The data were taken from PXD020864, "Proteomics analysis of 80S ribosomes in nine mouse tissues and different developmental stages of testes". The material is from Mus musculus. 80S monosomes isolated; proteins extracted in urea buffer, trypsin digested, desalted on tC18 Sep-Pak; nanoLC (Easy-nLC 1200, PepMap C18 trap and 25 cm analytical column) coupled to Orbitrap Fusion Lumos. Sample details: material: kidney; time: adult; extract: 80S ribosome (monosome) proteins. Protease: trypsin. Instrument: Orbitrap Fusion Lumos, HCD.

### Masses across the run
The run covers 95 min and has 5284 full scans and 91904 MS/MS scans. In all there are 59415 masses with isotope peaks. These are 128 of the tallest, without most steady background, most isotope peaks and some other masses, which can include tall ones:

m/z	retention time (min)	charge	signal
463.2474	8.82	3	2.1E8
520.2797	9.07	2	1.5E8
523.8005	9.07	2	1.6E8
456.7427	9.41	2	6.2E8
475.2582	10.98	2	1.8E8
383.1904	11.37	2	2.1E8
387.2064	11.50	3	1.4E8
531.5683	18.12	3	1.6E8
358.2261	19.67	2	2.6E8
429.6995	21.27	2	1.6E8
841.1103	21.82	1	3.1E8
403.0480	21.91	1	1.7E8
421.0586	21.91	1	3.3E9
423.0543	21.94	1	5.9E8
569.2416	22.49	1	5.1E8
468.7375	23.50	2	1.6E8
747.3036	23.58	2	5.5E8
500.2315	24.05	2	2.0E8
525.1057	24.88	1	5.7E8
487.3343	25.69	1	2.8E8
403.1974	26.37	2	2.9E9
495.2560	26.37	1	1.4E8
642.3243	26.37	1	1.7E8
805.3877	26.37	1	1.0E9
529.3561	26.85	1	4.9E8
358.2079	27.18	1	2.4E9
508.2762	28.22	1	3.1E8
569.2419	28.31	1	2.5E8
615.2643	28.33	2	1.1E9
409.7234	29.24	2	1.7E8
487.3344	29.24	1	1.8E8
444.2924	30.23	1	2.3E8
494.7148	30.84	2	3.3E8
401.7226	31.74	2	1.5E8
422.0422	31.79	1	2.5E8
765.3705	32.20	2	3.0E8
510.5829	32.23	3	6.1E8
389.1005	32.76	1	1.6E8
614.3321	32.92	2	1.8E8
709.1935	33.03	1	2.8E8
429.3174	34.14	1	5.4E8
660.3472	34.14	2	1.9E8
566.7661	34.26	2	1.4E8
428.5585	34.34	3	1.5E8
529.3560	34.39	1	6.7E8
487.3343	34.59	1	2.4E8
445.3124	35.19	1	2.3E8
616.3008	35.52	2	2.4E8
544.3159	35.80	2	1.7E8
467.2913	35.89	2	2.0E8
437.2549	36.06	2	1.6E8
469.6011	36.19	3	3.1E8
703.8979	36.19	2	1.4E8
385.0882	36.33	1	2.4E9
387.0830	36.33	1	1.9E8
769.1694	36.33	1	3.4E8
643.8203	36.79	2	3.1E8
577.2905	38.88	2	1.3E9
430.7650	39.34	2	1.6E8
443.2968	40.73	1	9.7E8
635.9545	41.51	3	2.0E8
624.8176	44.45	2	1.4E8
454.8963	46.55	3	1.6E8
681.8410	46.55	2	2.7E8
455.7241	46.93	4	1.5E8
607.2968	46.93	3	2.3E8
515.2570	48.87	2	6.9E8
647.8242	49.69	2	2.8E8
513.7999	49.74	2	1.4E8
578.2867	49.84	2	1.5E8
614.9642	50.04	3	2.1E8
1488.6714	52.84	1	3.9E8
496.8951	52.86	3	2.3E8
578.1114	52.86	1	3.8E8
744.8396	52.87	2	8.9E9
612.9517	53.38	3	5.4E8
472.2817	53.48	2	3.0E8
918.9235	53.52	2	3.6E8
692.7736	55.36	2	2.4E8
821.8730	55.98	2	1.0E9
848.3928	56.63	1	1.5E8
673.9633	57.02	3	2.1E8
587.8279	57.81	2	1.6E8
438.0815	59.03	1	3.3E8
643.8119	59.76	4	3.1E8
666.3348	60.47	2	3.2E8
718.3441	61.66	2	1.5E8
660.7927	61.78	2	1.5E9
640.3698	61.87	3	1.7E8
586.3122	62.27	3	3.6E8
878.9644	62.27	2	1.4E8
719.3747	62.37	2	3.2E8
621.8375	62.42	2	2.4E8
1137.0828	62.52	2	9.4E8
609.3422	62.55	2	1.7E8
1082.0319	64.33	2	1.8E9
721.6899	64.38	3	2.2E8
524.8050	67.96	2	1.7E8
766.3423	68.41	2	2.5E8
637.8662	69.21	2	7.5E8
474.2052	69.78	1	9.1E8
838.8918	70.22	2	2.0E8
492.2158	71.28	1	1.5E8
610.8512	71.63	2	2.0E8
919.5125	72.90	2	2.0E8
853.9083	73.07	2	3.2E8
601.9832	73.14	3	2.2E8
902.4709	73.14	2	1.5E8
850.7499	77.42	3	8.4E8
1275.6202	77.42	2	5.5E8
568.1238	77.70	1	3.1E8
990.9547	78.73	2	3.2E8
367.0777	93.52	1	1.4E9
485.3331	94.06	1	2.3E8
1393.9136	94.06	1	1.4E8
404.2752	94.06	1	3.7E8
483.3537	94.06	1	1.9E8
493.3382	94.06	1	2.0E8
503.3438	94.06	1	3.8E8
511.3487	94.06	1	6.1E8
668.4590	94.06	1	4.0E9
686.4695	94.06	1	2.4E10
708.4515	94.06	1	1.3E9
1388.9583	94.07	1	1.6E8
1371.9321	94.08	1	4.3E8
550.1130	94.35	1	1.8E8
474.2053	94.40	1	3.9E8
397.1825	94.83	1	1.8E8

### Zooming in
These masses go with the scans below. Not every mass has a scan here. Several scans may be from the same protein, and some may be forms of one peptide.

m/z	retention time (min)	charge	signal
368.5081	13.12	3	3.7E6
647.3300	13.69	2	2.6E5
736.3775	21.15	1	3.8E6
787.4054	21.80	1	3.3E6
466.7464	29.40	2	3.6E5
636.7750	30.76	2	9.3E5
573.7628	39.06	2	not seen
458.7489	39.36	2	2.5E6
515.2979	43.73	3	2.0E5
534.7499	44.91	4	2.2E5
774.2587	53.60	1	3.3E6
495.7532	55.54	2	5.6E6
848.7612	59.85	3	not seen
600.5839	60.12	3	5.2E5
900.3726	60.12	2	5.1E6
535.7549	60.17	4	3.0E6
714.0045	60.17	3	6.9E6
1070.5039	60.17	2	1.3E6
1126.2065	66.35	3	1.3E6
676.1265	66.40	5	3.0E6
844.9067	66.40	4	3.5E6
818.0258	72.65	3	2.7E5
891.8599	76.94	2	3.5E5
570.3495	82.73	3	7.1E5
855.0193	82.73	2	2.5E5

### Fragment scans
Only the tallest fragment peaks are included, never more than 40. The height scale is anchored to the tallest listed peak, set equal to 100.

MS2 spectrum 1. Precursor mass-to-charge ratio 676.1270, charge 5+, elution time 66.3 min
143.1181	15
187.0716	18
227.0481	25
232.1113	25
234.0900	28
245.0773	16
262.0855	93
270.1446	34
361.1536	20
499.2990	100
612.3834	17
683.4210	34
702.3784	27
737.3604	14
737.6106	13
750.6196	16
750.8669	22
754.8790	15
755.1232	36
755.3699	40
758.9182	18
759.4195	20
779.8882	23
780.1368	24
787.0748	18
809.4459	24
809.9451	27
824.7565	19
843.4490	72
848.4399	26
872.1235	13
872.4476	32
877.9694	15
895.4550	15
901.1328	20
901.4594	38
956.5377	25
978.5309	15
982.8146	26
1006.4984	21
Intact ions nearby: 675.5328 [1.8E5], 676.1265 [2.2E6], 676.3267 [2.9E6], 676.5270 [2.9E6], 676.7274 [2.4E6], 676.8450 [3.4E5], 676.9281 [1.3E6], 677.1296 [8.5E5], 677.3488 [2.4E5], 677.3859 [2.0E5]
Call: TC(cam)VADESAANC(cam)DKSLHTLFGDKLC(cam)AIPNLR (0.99)
Source protein: Albumin (Alb, P07724)
Matched peaks: 499.2990 -> y4; 262.0855 -> b2; 843.4490 -> y7; 901.4594 -> y24³⁺ M+1; 683.4210 -> y6; 234.0900 -> a2; 702.3784 -> y12²⁺; 809.9451 -> y14²⁺ M+1; 848.4399 -> y22³⁺; 956.5377 -> y8; 809.4459 -> y14²⁺; 759.4195 -> y13²⁺ M+1; 901.1328 -> y24³⁺; 361.1536 -> b3; 824.7565 -> y21³⁺; 758.9182 -> y13²⁺; 187.0716 -> int. AD; 612.3834 -> y5; 245.0773 -> int. DE; 877.9694 -> y15²⁺; 872.1235 -> y23³⁺

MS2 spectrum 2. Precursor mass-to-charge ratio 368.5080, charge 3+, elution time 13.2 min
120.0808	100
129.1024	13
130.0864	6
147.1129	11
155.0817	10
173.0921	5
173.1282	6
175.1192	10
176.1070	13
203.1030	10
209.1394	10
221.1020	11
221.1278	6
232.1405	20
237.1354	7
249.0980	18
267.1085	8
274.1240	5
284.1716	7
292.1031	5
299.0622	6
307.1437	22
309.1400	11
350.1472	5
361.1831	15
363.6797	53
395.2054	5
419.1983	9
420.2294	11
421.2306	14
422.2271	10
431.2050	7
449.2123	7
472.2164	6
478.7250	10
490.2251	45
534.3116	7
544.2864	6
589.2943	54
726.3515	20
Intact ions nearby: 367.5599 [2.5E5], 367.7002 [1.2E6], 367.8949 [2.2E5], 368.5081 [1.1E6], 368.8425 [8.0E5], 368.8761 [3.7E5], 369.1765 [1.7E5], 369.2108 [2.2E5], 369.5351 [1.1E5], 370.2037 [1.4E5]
Call: FTEHVEEGR (0.99)
Source protein: Flavin-containing monooxygenase 1 (Fmo1, P50285)
Matched peaks: 120.0808 -> F immonium; 589.2943 -> y5; 363.6797 -> y6²⁺; 490.2251 -> y4; 726.3515 -> y6; 232.1405 -> y2; 249.0980 -> int. EH-H2O; 361.1831 -> y3; 478.7250 -> y8²⁺; 209.1394 -> int. HV-CO; 175.1192 -> y1; 419.1983 -> y7-H2O²⁺; 267.1085 -> int. EH; 237.1354 -> int. HV; 221.1278 -> a2; 472.2164 -> y4-H2O

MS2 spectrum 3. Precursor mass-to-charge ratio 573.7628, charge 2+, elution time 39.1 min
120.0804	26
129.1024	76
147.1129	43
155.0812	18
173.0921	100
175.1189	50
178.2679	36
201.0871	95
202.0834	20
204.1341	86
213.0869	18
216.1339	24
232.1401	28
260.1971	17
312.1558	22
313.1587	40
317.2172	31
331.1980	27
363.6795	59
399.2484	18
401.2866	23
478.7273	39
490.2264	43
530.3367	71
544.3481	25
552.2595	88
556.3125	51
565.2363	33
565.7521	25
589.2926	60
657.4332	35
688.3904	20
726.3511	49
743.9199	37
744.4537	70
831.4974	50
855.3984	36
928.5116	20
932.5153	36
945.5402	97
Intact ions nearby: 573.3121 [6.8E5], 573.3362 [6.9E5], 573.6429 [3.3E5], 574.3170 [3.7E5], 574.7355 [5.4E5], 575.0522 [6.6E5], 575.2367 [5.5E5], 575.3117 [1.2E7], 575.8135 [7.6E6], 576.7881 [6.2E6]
Against scan 2, the neutral mass is about 43.01 Da heavier. Recurring here: scan 2's y1, y2, y4, y5, y6, y6²⁺ and y8²⁺.
Call: (carb)-FTEHVEEGR (0.85)
Source protein: Flavin-containing monooxygenase 1 (Fmo1, P50285)
Matched peaks: 589.2926 -> y5; 363.6795 -> y6²⁺; 175.1189 -> y1; 726.3511 -> y6; 490.2264 -> y4; 478.7273 -> y8²⁺; 855.3984 -> y7; 232.1401 -> y2; 120.0804 -> F immonium

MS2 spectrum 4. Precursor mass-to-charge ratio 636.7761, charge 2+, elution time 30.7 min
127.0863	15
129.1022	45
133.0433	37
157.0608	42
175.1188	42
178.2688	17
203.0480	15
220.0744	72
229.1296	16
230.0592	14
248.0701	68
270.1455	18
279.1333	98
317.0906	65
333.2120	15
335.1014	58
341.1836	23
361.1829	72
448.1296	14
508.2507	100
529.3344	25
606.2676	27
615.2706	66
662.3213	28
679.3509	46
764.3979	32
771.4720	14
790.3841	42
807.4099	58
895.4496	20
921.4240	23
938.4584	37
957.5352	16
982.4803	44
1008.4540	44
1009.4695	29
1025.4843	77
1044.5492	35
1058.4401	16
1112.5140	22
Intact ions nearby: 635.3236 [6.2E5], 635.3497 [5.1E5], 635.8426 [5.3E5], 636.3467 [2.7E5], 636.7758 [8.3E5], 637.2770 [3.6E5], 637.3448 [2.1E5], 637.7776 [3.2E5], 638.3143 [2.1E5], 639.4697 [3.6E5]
Call: C(cam)SSMQK(carb)FGER (0.90)
Source protein: Albumin (Alb, P07724)
Matched peaks: 508.2507 -> y4; 1025.4843 -> y8; 220.0744 -> a2; 361.1829 -> y3; 248.0701 -> b2; 317.0906 -> b3-H2O; 807.4099 -> y6; 335.1014 -> b3; 679.3509 -> y5; 1008.4540 -> y8-NH3; 790.3841 -> y6-NH3; 175.1188 -> y1; 938.4584 -> y7; 133.0433 -> a1; 662.3213 -> y5-NH3; 921.4240 -> y7-NH3; 1112.5140 -> y9; 230.0592 -> b2-H2O; 448.1296 -> b4-H2O

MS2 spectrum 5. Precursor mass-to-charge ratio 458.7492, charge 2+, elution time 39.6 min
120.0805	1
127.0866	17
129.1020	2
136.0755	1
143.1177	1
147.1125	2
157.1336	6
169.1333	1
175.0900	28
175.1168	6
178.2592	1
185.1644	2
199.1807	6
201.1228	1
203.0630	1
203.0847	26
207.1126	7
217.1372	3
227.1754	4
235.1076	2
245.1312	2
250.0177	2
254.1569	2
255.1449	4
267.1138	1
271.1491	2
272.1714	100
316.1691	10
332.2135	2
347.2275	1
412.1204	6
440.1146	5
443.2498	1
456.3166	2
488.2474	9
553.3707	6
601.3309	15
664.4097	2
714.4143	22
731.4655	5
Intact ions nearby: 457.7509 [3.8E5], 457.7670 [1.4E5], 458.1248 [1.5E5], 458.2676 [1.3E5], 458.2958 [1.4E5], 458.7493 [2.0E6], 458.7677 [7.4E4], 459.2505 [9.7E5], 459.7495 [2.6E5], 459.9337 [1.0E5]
Call: AMLLTDPR (0.99)
Source protein: Flavin-containing monooxygenase 1 (Fmo1, P50285)
Matched peaks: 272.1714 -> y2; 175.0900 -> a2; 203.0847 -> b2; 714.4143 -> y6; 601.3309 -> y5; 316.1691 -> b3; 488.2474 -> y4; 199.1807 -> int. LL-CO; 175.1168 -> y1; 227.1754 -> int. LL; 255.1449 -> y2-NH3; 217.1372 -> int. ML-CO; 245.1312 -> int. ML; 443.2498 -> int. LLTD

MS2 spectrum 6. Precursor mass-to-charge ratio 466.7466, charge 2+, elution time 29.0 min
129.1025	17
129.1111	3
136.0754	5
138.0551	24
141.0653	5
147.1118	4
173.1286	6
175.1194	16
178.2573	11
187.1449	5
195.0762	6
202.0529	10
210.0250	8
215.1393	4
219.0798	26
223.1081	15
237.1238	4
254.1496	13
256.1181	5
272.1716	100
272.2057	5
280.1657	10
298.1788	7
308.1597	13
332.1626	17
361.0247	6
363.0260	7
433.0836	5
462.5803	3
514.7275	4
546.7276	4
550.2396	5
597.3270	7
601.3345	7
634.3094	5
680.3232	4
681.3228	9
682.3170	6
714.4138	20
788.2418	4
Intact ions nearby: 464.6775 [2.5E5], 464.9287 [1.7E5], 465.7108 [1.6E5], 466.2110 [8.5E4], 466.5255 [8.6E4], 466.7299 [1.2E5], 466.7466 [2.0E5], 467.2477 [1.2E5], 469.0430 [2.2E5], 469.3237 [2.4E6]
Against scan 5, this peptide measures about 15.99 Da heavier. The peaks in common include that scan's y1, y2, y5 and y6. Shifted by that mass: scan 5's b2 to 219.0798, b3 to 332.1626.
Call: AM(ox)LLTDPR (0.90)
Source protein: Flavin-containing monooxygenase 1 (Fmo1, P50285)
Matched peaks: 272.1716 -> y2; 219.0798 -> b2; 714.4138 -> y6; 332.1626 -> b3; 175.1194 -> y1; 601.3345 -> y5; 597.3270 -> b6-CH4SO; 187.1449 -> int. LT-CO; 215.1393 -> int. LT

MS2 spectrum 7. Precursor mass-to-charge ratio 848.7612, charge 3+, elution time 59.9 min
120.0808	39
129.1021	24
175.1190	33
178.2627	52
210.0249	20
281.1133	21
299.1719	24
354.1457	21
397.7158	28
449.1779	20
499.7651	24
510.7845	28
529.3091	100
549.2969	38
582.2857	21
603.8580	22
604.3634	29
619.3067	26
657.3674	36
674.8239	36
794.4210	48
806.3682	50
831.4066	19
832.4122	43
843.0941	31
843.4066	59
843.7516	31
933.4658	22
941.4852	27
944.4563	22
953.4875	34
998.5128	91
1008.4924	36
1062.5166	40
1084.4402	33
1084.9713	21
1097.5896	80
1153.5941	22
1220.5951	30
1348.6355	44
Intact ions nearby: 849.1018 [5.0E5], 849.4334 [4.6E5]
Call: LYERLEEETGQVVGFHQPGSIR (0.99)
Source protein: Dimethylglycine dehydrogenase, mitochondrial (Dmgdh, Q9DBT9)
Matched peaks: 529.3091 -> y5; 998.5128 -> y9; 1097.5896 -> y10; 794.4210 -> y7; 1348.6355 -> b11; 1062.5166 -> b8; 120.0808 -> F immonium; 549.2969 -> y10²⁺; 1008.4924 -> b17²⁺; 657.3674 -> y6; 674.8239 -> b11²⁺; 175.1190 -> y1; 843.0941 -> precursor-NH3³⁺; 1220.5951 -> b10; 397.7158 -> y7²⁺; 941.4852 -> y8; 499.7651 -> y9²⁺; 933.4658 -> b7; 944.4563 -> b16²⁺; 582.2857 -> b9²⁺

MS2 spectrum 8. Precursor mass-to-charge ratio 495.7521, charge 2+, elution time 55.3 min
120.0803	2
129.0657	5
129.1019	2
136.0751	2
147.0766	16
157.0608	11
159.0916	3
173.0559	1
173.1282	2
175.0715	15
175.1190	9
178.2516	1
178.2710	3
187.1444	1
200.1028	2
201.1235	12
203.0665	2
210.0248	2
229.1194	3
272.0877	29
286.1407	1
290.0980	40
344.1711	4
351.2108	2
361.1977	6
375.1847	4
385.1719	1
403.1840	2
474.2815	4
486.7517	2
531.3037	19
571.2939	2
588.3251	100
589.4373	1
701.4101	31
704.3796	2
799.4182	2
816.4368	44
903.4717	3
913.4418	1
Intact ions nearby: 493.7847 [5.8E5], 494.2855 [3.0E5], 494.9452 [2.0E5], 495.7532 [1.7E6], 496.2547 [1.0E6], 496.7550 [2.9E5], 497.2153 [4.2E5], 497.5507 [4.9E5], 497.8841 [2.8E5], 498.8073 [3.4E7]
Call: SSDLGGLWR (0.99)
Source protein: Flavin-containing monooxygenase 1 (Fmo1, P50285)
Matched peaks: 588.3251 -> y5; 816.4368 -> y7; 290.0980 -> b3; 701.4101 -> y6; 272.0877 -> b3-H2O; 531.3037 -> y4; 147.0766 -> a2; 175.0715 -> b2; 201.1235 -> int. DL-CO; 157.0608 -> b2-H2O; 175.1190 -> y1; 361.1977 -> y2; 474.2815 -> y3; 344.1711 -> y2-NH3; 375.1847 -> a4; 229.1194 -> int. DL; 903.4717 -> y8; 159.0916 -> W immonium; 203.0665 -> int. SD; 403.1840 -> b4; 486.7517 -> precursor-H2O²⁺; 351.2108 -> y6²⁺; 571.2939 -> y5-NH3; 385.1719 -> b4-H2O; 286.1407 -> int. DLG

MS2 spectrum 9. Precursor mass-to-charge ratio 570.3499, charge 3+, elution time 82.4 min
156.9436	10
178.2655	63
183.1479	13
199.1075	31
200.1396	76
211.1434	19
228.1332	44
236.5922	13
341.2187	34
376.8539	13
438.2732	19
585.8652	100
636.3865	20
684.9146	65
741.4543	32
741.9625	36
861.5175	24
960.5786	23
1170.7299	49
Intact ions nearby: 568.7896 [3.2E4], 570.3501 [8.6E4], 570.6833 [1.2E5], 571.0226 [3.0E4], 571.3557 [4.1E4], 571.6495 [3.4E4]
Call: NLLPTPIVSWLISKK (0.90)
Source protein: Flavin-containing monooxygenase 1 (Fmo1, P50285)
Matched peaks: 585.8652 -> y10²⁺; 200.1396 -> a2; 684.9146 -> y12²⁺; 1170.7299 -> y10; 228.1332 -> b2; 741.9625 -> y13²⁺ M+1; 341.2187 -> b3; 741.4543 -> y13²⁺; 199.1075 -> int. PT; 861.5175 -> y7; 960.5786 -> y8; 636.3865 -> y11²⁺; 438.2732 -> b4; 211.1434 -> int. LP; 183.1479 -> int. LP-CO

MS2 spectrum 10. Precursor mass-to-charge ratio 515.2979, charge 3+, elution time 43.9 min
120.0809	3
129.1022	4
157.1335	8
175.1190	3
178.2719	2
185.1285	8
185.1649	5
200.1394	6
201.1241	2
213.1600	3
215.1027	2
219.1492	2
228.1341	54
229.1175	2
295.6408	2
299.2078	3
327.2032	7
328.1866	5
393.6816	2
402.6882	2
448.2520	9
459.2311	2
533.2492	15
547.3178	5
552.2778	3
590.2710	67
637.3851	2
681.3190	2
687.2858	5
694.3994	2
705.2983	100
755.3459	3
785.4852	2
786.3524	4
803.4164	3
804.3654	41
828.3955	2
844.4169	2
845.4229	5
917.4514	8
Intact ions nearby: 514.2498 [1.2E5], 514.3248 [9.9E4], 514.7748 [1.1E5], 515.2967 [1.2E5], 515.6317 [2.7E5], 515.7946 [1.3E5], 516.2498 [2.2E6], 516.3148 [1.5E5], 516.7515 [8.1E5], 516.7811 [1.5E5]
Call: (carb)-LDGVKEKALVSSVR (0.30) or LDGVKEK(carb)ALVSSVR (0.05)
The fragments leave the site open.
Source protein: Albumin (Alb, P07724), if the peptide is right
Matched peaks under the best match: 448.2520 -> y4; 547.3178 -> y5; 129.1022 -> a1; 175.1190 -> y1; 694.3994 -> y13²⁺

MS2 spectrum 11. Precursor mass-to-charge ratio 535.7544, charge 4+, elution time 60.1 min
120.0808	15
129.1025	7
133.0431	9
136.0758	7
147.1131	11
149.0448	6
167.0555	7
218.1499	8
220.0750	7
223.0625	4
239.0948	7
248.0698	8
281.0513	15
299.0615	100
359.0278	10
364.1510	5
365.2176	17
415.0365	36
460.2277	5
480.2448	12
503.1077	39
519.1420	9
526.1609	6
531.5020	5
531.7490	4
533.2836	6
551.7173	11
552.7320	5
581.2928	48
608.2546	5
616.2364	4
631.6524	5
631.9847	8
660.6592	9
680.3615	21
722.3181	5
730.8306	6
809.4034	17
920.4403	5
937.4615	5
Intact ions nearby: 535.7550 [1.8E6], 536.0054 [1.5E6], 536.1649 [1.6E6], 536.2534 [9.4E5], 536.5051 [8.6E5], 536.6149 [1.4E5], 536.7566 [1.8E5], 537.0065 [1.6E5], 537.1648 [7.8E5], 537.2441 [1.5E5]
Call: C(cam)SYDEHAKLVQEVTDFAK (0.99)
Source protein: Albumin (Alb, P07724)
Matched peaks: 581.2928 -> y5; 680.3615 -> y6; 809.4034 -> y7; 365.2176 -> y3; 120.0808 -> F immonium; 480.2448 -> y4; 147.1131 -> y1; 660.6592 -> y17³⁺; 133.0431 -> a1; 631.9847 -> y16³⁺ M+1; 218.1499 -> y2; 248.0698 -> b2; 129.1025 -> y1-H2O; 220.0750 -> a2; 136.0758 -> Y immonium; 526.1609 -> b4; 730.8306 -> b12²⁺; 364.1510 -> int. TDF; 722.3181 -> b12-NH3²⁺; 531.5020 -> precursor-NH3⁴⁺; 920.4403 -> y8-NH3; 937.4615 -> y8; 631.6524 -> y16³⁺; 460.2277 -> y8-H2O²⁺; 531.7490 -> precursor-NH3⁴⁺ M+1

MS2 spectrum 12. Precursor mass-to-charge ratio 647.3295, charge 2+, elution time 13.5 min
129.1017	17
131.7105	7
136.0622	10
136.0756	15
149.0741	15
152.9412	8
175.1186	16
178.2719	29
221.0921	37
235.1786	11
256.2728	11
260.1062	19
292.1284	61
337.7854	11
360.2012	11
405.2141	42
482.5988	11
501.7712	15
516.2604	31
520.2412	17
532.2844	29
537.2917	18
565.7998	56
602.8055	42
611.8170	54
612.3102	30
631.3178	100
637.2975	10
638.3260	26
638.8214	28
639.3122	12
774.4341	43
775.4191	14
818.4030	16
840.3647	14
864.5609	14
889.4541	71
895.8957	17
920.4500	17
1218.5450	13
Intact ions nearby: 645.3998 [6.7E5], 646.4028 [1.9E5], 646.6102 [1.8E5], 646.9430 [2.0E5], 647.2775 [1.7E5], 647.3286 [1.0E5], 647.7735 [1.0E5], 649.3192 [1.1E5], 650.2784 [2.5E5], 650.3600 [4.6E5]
Call: YGALDKNTAQGR (0.99)
Source protein: Dehydrogenase/reductase SDR family member 7B (Dhrs7b, Q99J47)
Matched peaks: 631.3178 -> b6-NH3; 889.4541 -> y8; 292.1284 -> b3; 565.7998 -> y11²⁺; 774.4341 -> y7; 405.2141 -> b4; 221.0921 -> b2; 532.2844 -> y5; 638.8214 -> precursor-NH3²⁺; 638.3260 -> precursor-H2O²⁺; 537.2917 -> y10²⁺; 520.2412 -> b5; 175.1186 -> y1; 501.7712 -> y9²⁺; 136.0756 -> Y immonium; 360.2012 -> y3

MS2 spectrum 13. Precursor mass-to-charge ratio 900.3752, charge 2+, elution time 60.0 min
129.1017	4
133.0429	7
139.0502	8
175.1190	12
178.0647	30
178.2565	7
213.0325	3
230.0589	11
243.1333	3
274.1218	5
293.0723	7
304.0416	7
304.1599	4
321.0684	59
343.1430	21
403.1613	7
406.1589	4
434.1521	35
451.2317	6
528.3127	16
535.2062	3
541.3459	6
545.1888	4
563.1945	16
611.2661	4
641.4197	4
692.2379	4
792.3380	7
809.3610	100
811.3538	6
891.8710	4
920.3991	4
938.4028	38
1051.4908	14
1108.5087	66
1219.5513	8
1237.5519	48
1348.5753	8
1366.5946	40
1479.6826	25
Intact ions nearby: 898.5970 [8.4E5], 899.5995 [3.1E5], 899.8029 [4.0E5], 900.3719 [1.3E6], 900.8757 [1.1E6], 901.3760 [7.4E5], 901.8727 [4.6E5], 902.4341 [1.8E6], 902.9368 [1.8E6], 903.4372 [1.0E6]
Call: C(cam)C(cam)LEEGLEPTC(cam)FER (0.99)
Source protein: Flavin-containing monooxygenase 1 (Fmo1, P50285)
Matched peaks: 809.3610 -> y6; 1108.5087 -> y9; 321.0684 -> b2; 1237.5519 -> y10; 1366.5946 -> y11; 938.4028 -> y7; 434.1521 -> b3; 1479.6826 -> y12; 563.1945 -> b4; 1051.4908 -> y8; 175.1190 -> y1; 1348.5753 -> y11-H2O; 1219.5513 -> y10-H2O; 293.0723 -> a2; 792.3380 -> y6-NH3; 403.1613 -> int. C(cam)LE; 133.0429 -> a1; 811.3538 -> y13-H2O²⁺; 451.2317 -> y3; 274.1218 -> int. C(cam)L; 920.3991 -> y7-H2O; 692.2379 -> b5; 545.1888 -> b4-H2O; 611.2661 -> y4; 406.1589 -> a3; 304.1599 -> y2; 243.1333 -> int. LE

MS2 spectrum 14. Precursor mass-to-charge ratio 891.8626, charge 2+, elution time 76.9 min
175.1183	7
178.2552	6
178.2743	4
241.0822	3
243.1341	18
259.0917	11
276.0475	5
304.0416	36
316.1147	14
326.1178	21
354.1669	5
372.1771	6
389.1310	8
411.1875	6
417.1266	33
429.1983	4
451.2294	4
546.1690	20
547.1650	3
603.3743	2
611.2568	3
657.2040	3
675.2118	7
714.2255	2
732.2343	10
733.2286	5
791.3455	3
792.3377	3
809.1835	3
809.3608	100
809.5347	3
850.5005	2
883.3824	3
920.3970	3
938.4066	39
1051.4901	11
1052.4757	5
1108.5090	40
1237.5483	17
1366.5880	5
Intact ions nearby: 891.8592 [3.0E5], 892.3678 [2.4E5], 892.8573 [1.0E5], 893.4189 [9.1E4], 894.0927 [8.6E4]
Relative to scan 13, this peptide measures about 17.03 Da lighter. The peaks in common include that scan's y3, y4, y6, y7, y8, y9, y10 and y11. Moved by the same mass: that scan's b2 to 304.0416, b3 to 417.1266, b4 to 546.1690, b5 to 675.2118.
Call: C(pyrocam)C(cam)LEEGLEPTC(cam)FER (0.90)
Source protein: Flavin-containing monooxygenase 1 (Fmo1, P50285)
Matched peaks: 809.3608 -> y6; 1108.5090 -> y9; 938.4066 -> y7; 304.0416 -> b2; 417.1266 -> b3; 546.1690 -> b4; 243.1341 -> int. LE; 1237.5483 -> y10; 316.1147 -> int. EEG; 1051.4901 -> y8; 259.0917 -> int. EE; 732.2343 -> b6; 389.1310 -> a3; 675.2118 -> b5; 175.1183 -> y1; 372.1771 -> int. LEE; 276.0475 -> a2; 354.1669 -> int. LEE-H2O; 1366.5880 -> y11; 451.2294 -> y3; 429.1983 -> int. LEEG; 792.3377 -> y6-NH3; 241.0822 -> int. EE-H2O; 920.3970 -> y7-H2O; 791.3455 -> y6-H2O; 611.2568 -> y4; 657.2040 -> b5-H2O; 714.2255 -> b6-H2O

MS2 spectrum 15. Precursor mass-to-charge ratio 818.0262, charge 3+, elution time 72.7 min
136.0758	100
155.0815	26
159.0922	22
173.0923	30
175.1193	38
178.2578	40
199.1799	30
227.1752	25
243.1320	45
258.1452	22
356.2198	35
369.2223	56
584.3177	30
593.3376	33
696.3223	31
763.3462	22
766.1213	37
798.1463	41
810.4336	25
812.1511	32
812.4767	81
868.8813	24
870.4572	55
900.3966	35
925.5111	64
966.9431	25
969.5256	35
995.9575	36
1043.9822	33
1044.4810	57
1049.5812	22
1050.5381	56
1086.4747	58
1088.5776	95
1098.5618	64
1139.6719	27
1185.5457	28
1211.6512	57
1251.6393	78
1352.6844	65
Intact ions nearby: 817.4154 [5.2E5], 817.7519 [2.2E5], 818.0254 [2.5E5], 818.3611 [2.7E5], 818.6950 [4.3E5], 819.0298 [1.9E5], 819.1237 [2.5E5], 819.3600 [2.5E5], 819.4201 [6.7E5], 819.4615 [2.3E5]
Call: YSDPGPVYDC(cam)LVWHDGETWR (0.90)
Source protein: Tripeptidyl-peptidase 2 (Tpp2, Q64514)
Matched peaks: 136.0758 -> Y immonium; 1086.4747 -> y8; 1044.4810 -> y17²⁺ M+1; 175.1193 -> y1; 900.3966 -> y7; 1043.9822 -> y17²⁺; 696.3223 -> y17³⁺; 1185.5457 -> y9; 966.9431 -> y15²⁺; 868.8813 -> y13²⁺; 763.3462 -> y6; 159.0922 -> W immonium

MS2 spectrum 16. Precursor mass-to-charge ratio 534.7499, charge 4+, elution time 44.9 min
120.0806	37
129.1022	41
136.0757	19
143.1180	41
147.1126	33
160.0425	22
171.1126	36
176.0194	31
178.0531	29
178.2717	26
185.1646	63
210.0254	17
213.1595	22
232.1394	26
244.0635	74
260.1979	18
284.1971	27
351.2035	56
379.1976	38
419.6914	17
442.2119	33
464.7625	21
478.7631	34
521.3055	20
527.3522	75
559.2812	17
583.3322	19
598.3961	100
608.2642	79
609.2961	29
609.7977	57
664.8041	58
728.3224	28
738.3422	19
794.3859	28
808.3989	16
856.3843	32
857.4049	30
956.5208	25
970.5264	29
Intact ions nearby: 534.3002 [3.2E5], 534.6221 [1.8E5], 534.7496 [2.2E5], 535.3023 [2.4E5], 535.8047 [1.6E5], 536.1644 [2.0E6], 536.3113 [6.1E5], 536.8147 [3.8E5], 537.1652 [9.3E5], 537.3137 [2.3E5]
Call: KETGASSFLC(cam)RYPEYDGR (0.60)
Source protein: Tripeptidyl-peptidase 2 (Tpp2, Q64514), if the peptide is right
Matched peaks: 608.2642 -> y9²⁺; 664.8041 -> y10²⁺; 120.0806 -> F immonium; 232.1394 -> y2; 136.0757 -> Y immonium; 738.3422 -> y11²⁺; 808.3989 -> b8

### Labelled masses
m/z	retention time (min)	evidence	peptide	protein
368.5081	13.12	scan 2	FTEHVEEGR	Fmo1
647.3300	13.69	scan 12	YGALDKNTAQGR	Dhrs7b
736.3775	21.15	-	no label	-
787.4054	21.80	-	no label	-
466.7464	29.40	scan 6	AM(ox)LLTDPR	Fmo1
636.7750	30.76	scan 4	C(cam)SSMQK(carb)FGER	Alb
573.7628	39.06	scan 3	(carb)-FTEHVEEGR	Fmo1
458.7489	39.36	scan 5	AMLLTDPR	Fmo1
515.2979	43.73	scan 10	(carb)-LDGVKEKALVSSVR (only a guess)	Alb, if the peptide is right
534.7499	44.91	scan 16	KETGASSFLC(cam)RYPEYDGR (uncertain)	Tpp2, if the peptide is right
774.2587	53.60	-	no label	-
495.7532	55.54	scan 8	SSDLGGLWR	Fmo1
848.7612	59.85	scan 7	LYERLEEETGQVVGFHQPGSIR	Dmgdh
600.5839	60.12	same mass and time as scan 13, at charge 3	C(cam)C(cam)LEEGLEPTC(cam)FER	Fmo1
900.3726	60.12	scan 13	C(cam)C(cam)LEEGLEPTC(cam)FER	Fmo1
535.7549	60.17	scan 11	C(cam)SYDEHAKLVQEVTDFAK	Alb
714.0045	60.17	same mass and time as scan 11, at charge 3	C(cam)SYDEHAKLVQEVTDFAK	Alb
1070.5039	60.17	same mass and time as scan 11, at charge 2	C(cam)SYDEHAKLVQEVTDFAK	Alb
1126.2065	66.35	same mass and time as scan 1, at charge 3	TC(cam)VADESAANC(cam)DKSLHTLFGDKLC(cam)AIPNLR	Alb
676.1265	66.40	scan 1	TC(cam)VADESAANC(cam)DKSLHTLFGDKLC(cam)AIPNLR	Alb
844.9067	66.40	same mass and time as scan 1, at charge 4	TC(cam)VADESAANC(cam)DKSLHTLFGDKLC(cam)AIPNLR	Alb
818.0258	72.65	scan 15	YSDPGPVYDC(cam)LVWHDGETWR	Tpp2
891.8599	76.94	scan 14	C(pyrocam)C(cam)LEEGLEPTC(cam)FER	Fmo1
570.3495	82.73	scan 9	NLLPTPIVSWLISKK	Fmo1
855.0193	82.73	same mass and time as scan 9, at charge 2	NLLPTPIVSWLISKK	Fmo1

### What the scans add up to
- Scans 1, 4 and 11: 3 peptides of Albumin (Alb, P07724). These scans cover residues 58-105 and 224-233 of its 608 residues. Scan 10 may belong here too.
- Scans 2, 3, 5, 6, 8, 9, 13 and 14: 5 peptides of Flavin-containing monooxygenase 1 (Fmo1, P50285). These scans cover residues 20-51, 245-259 and 451-458 of its 532 residues.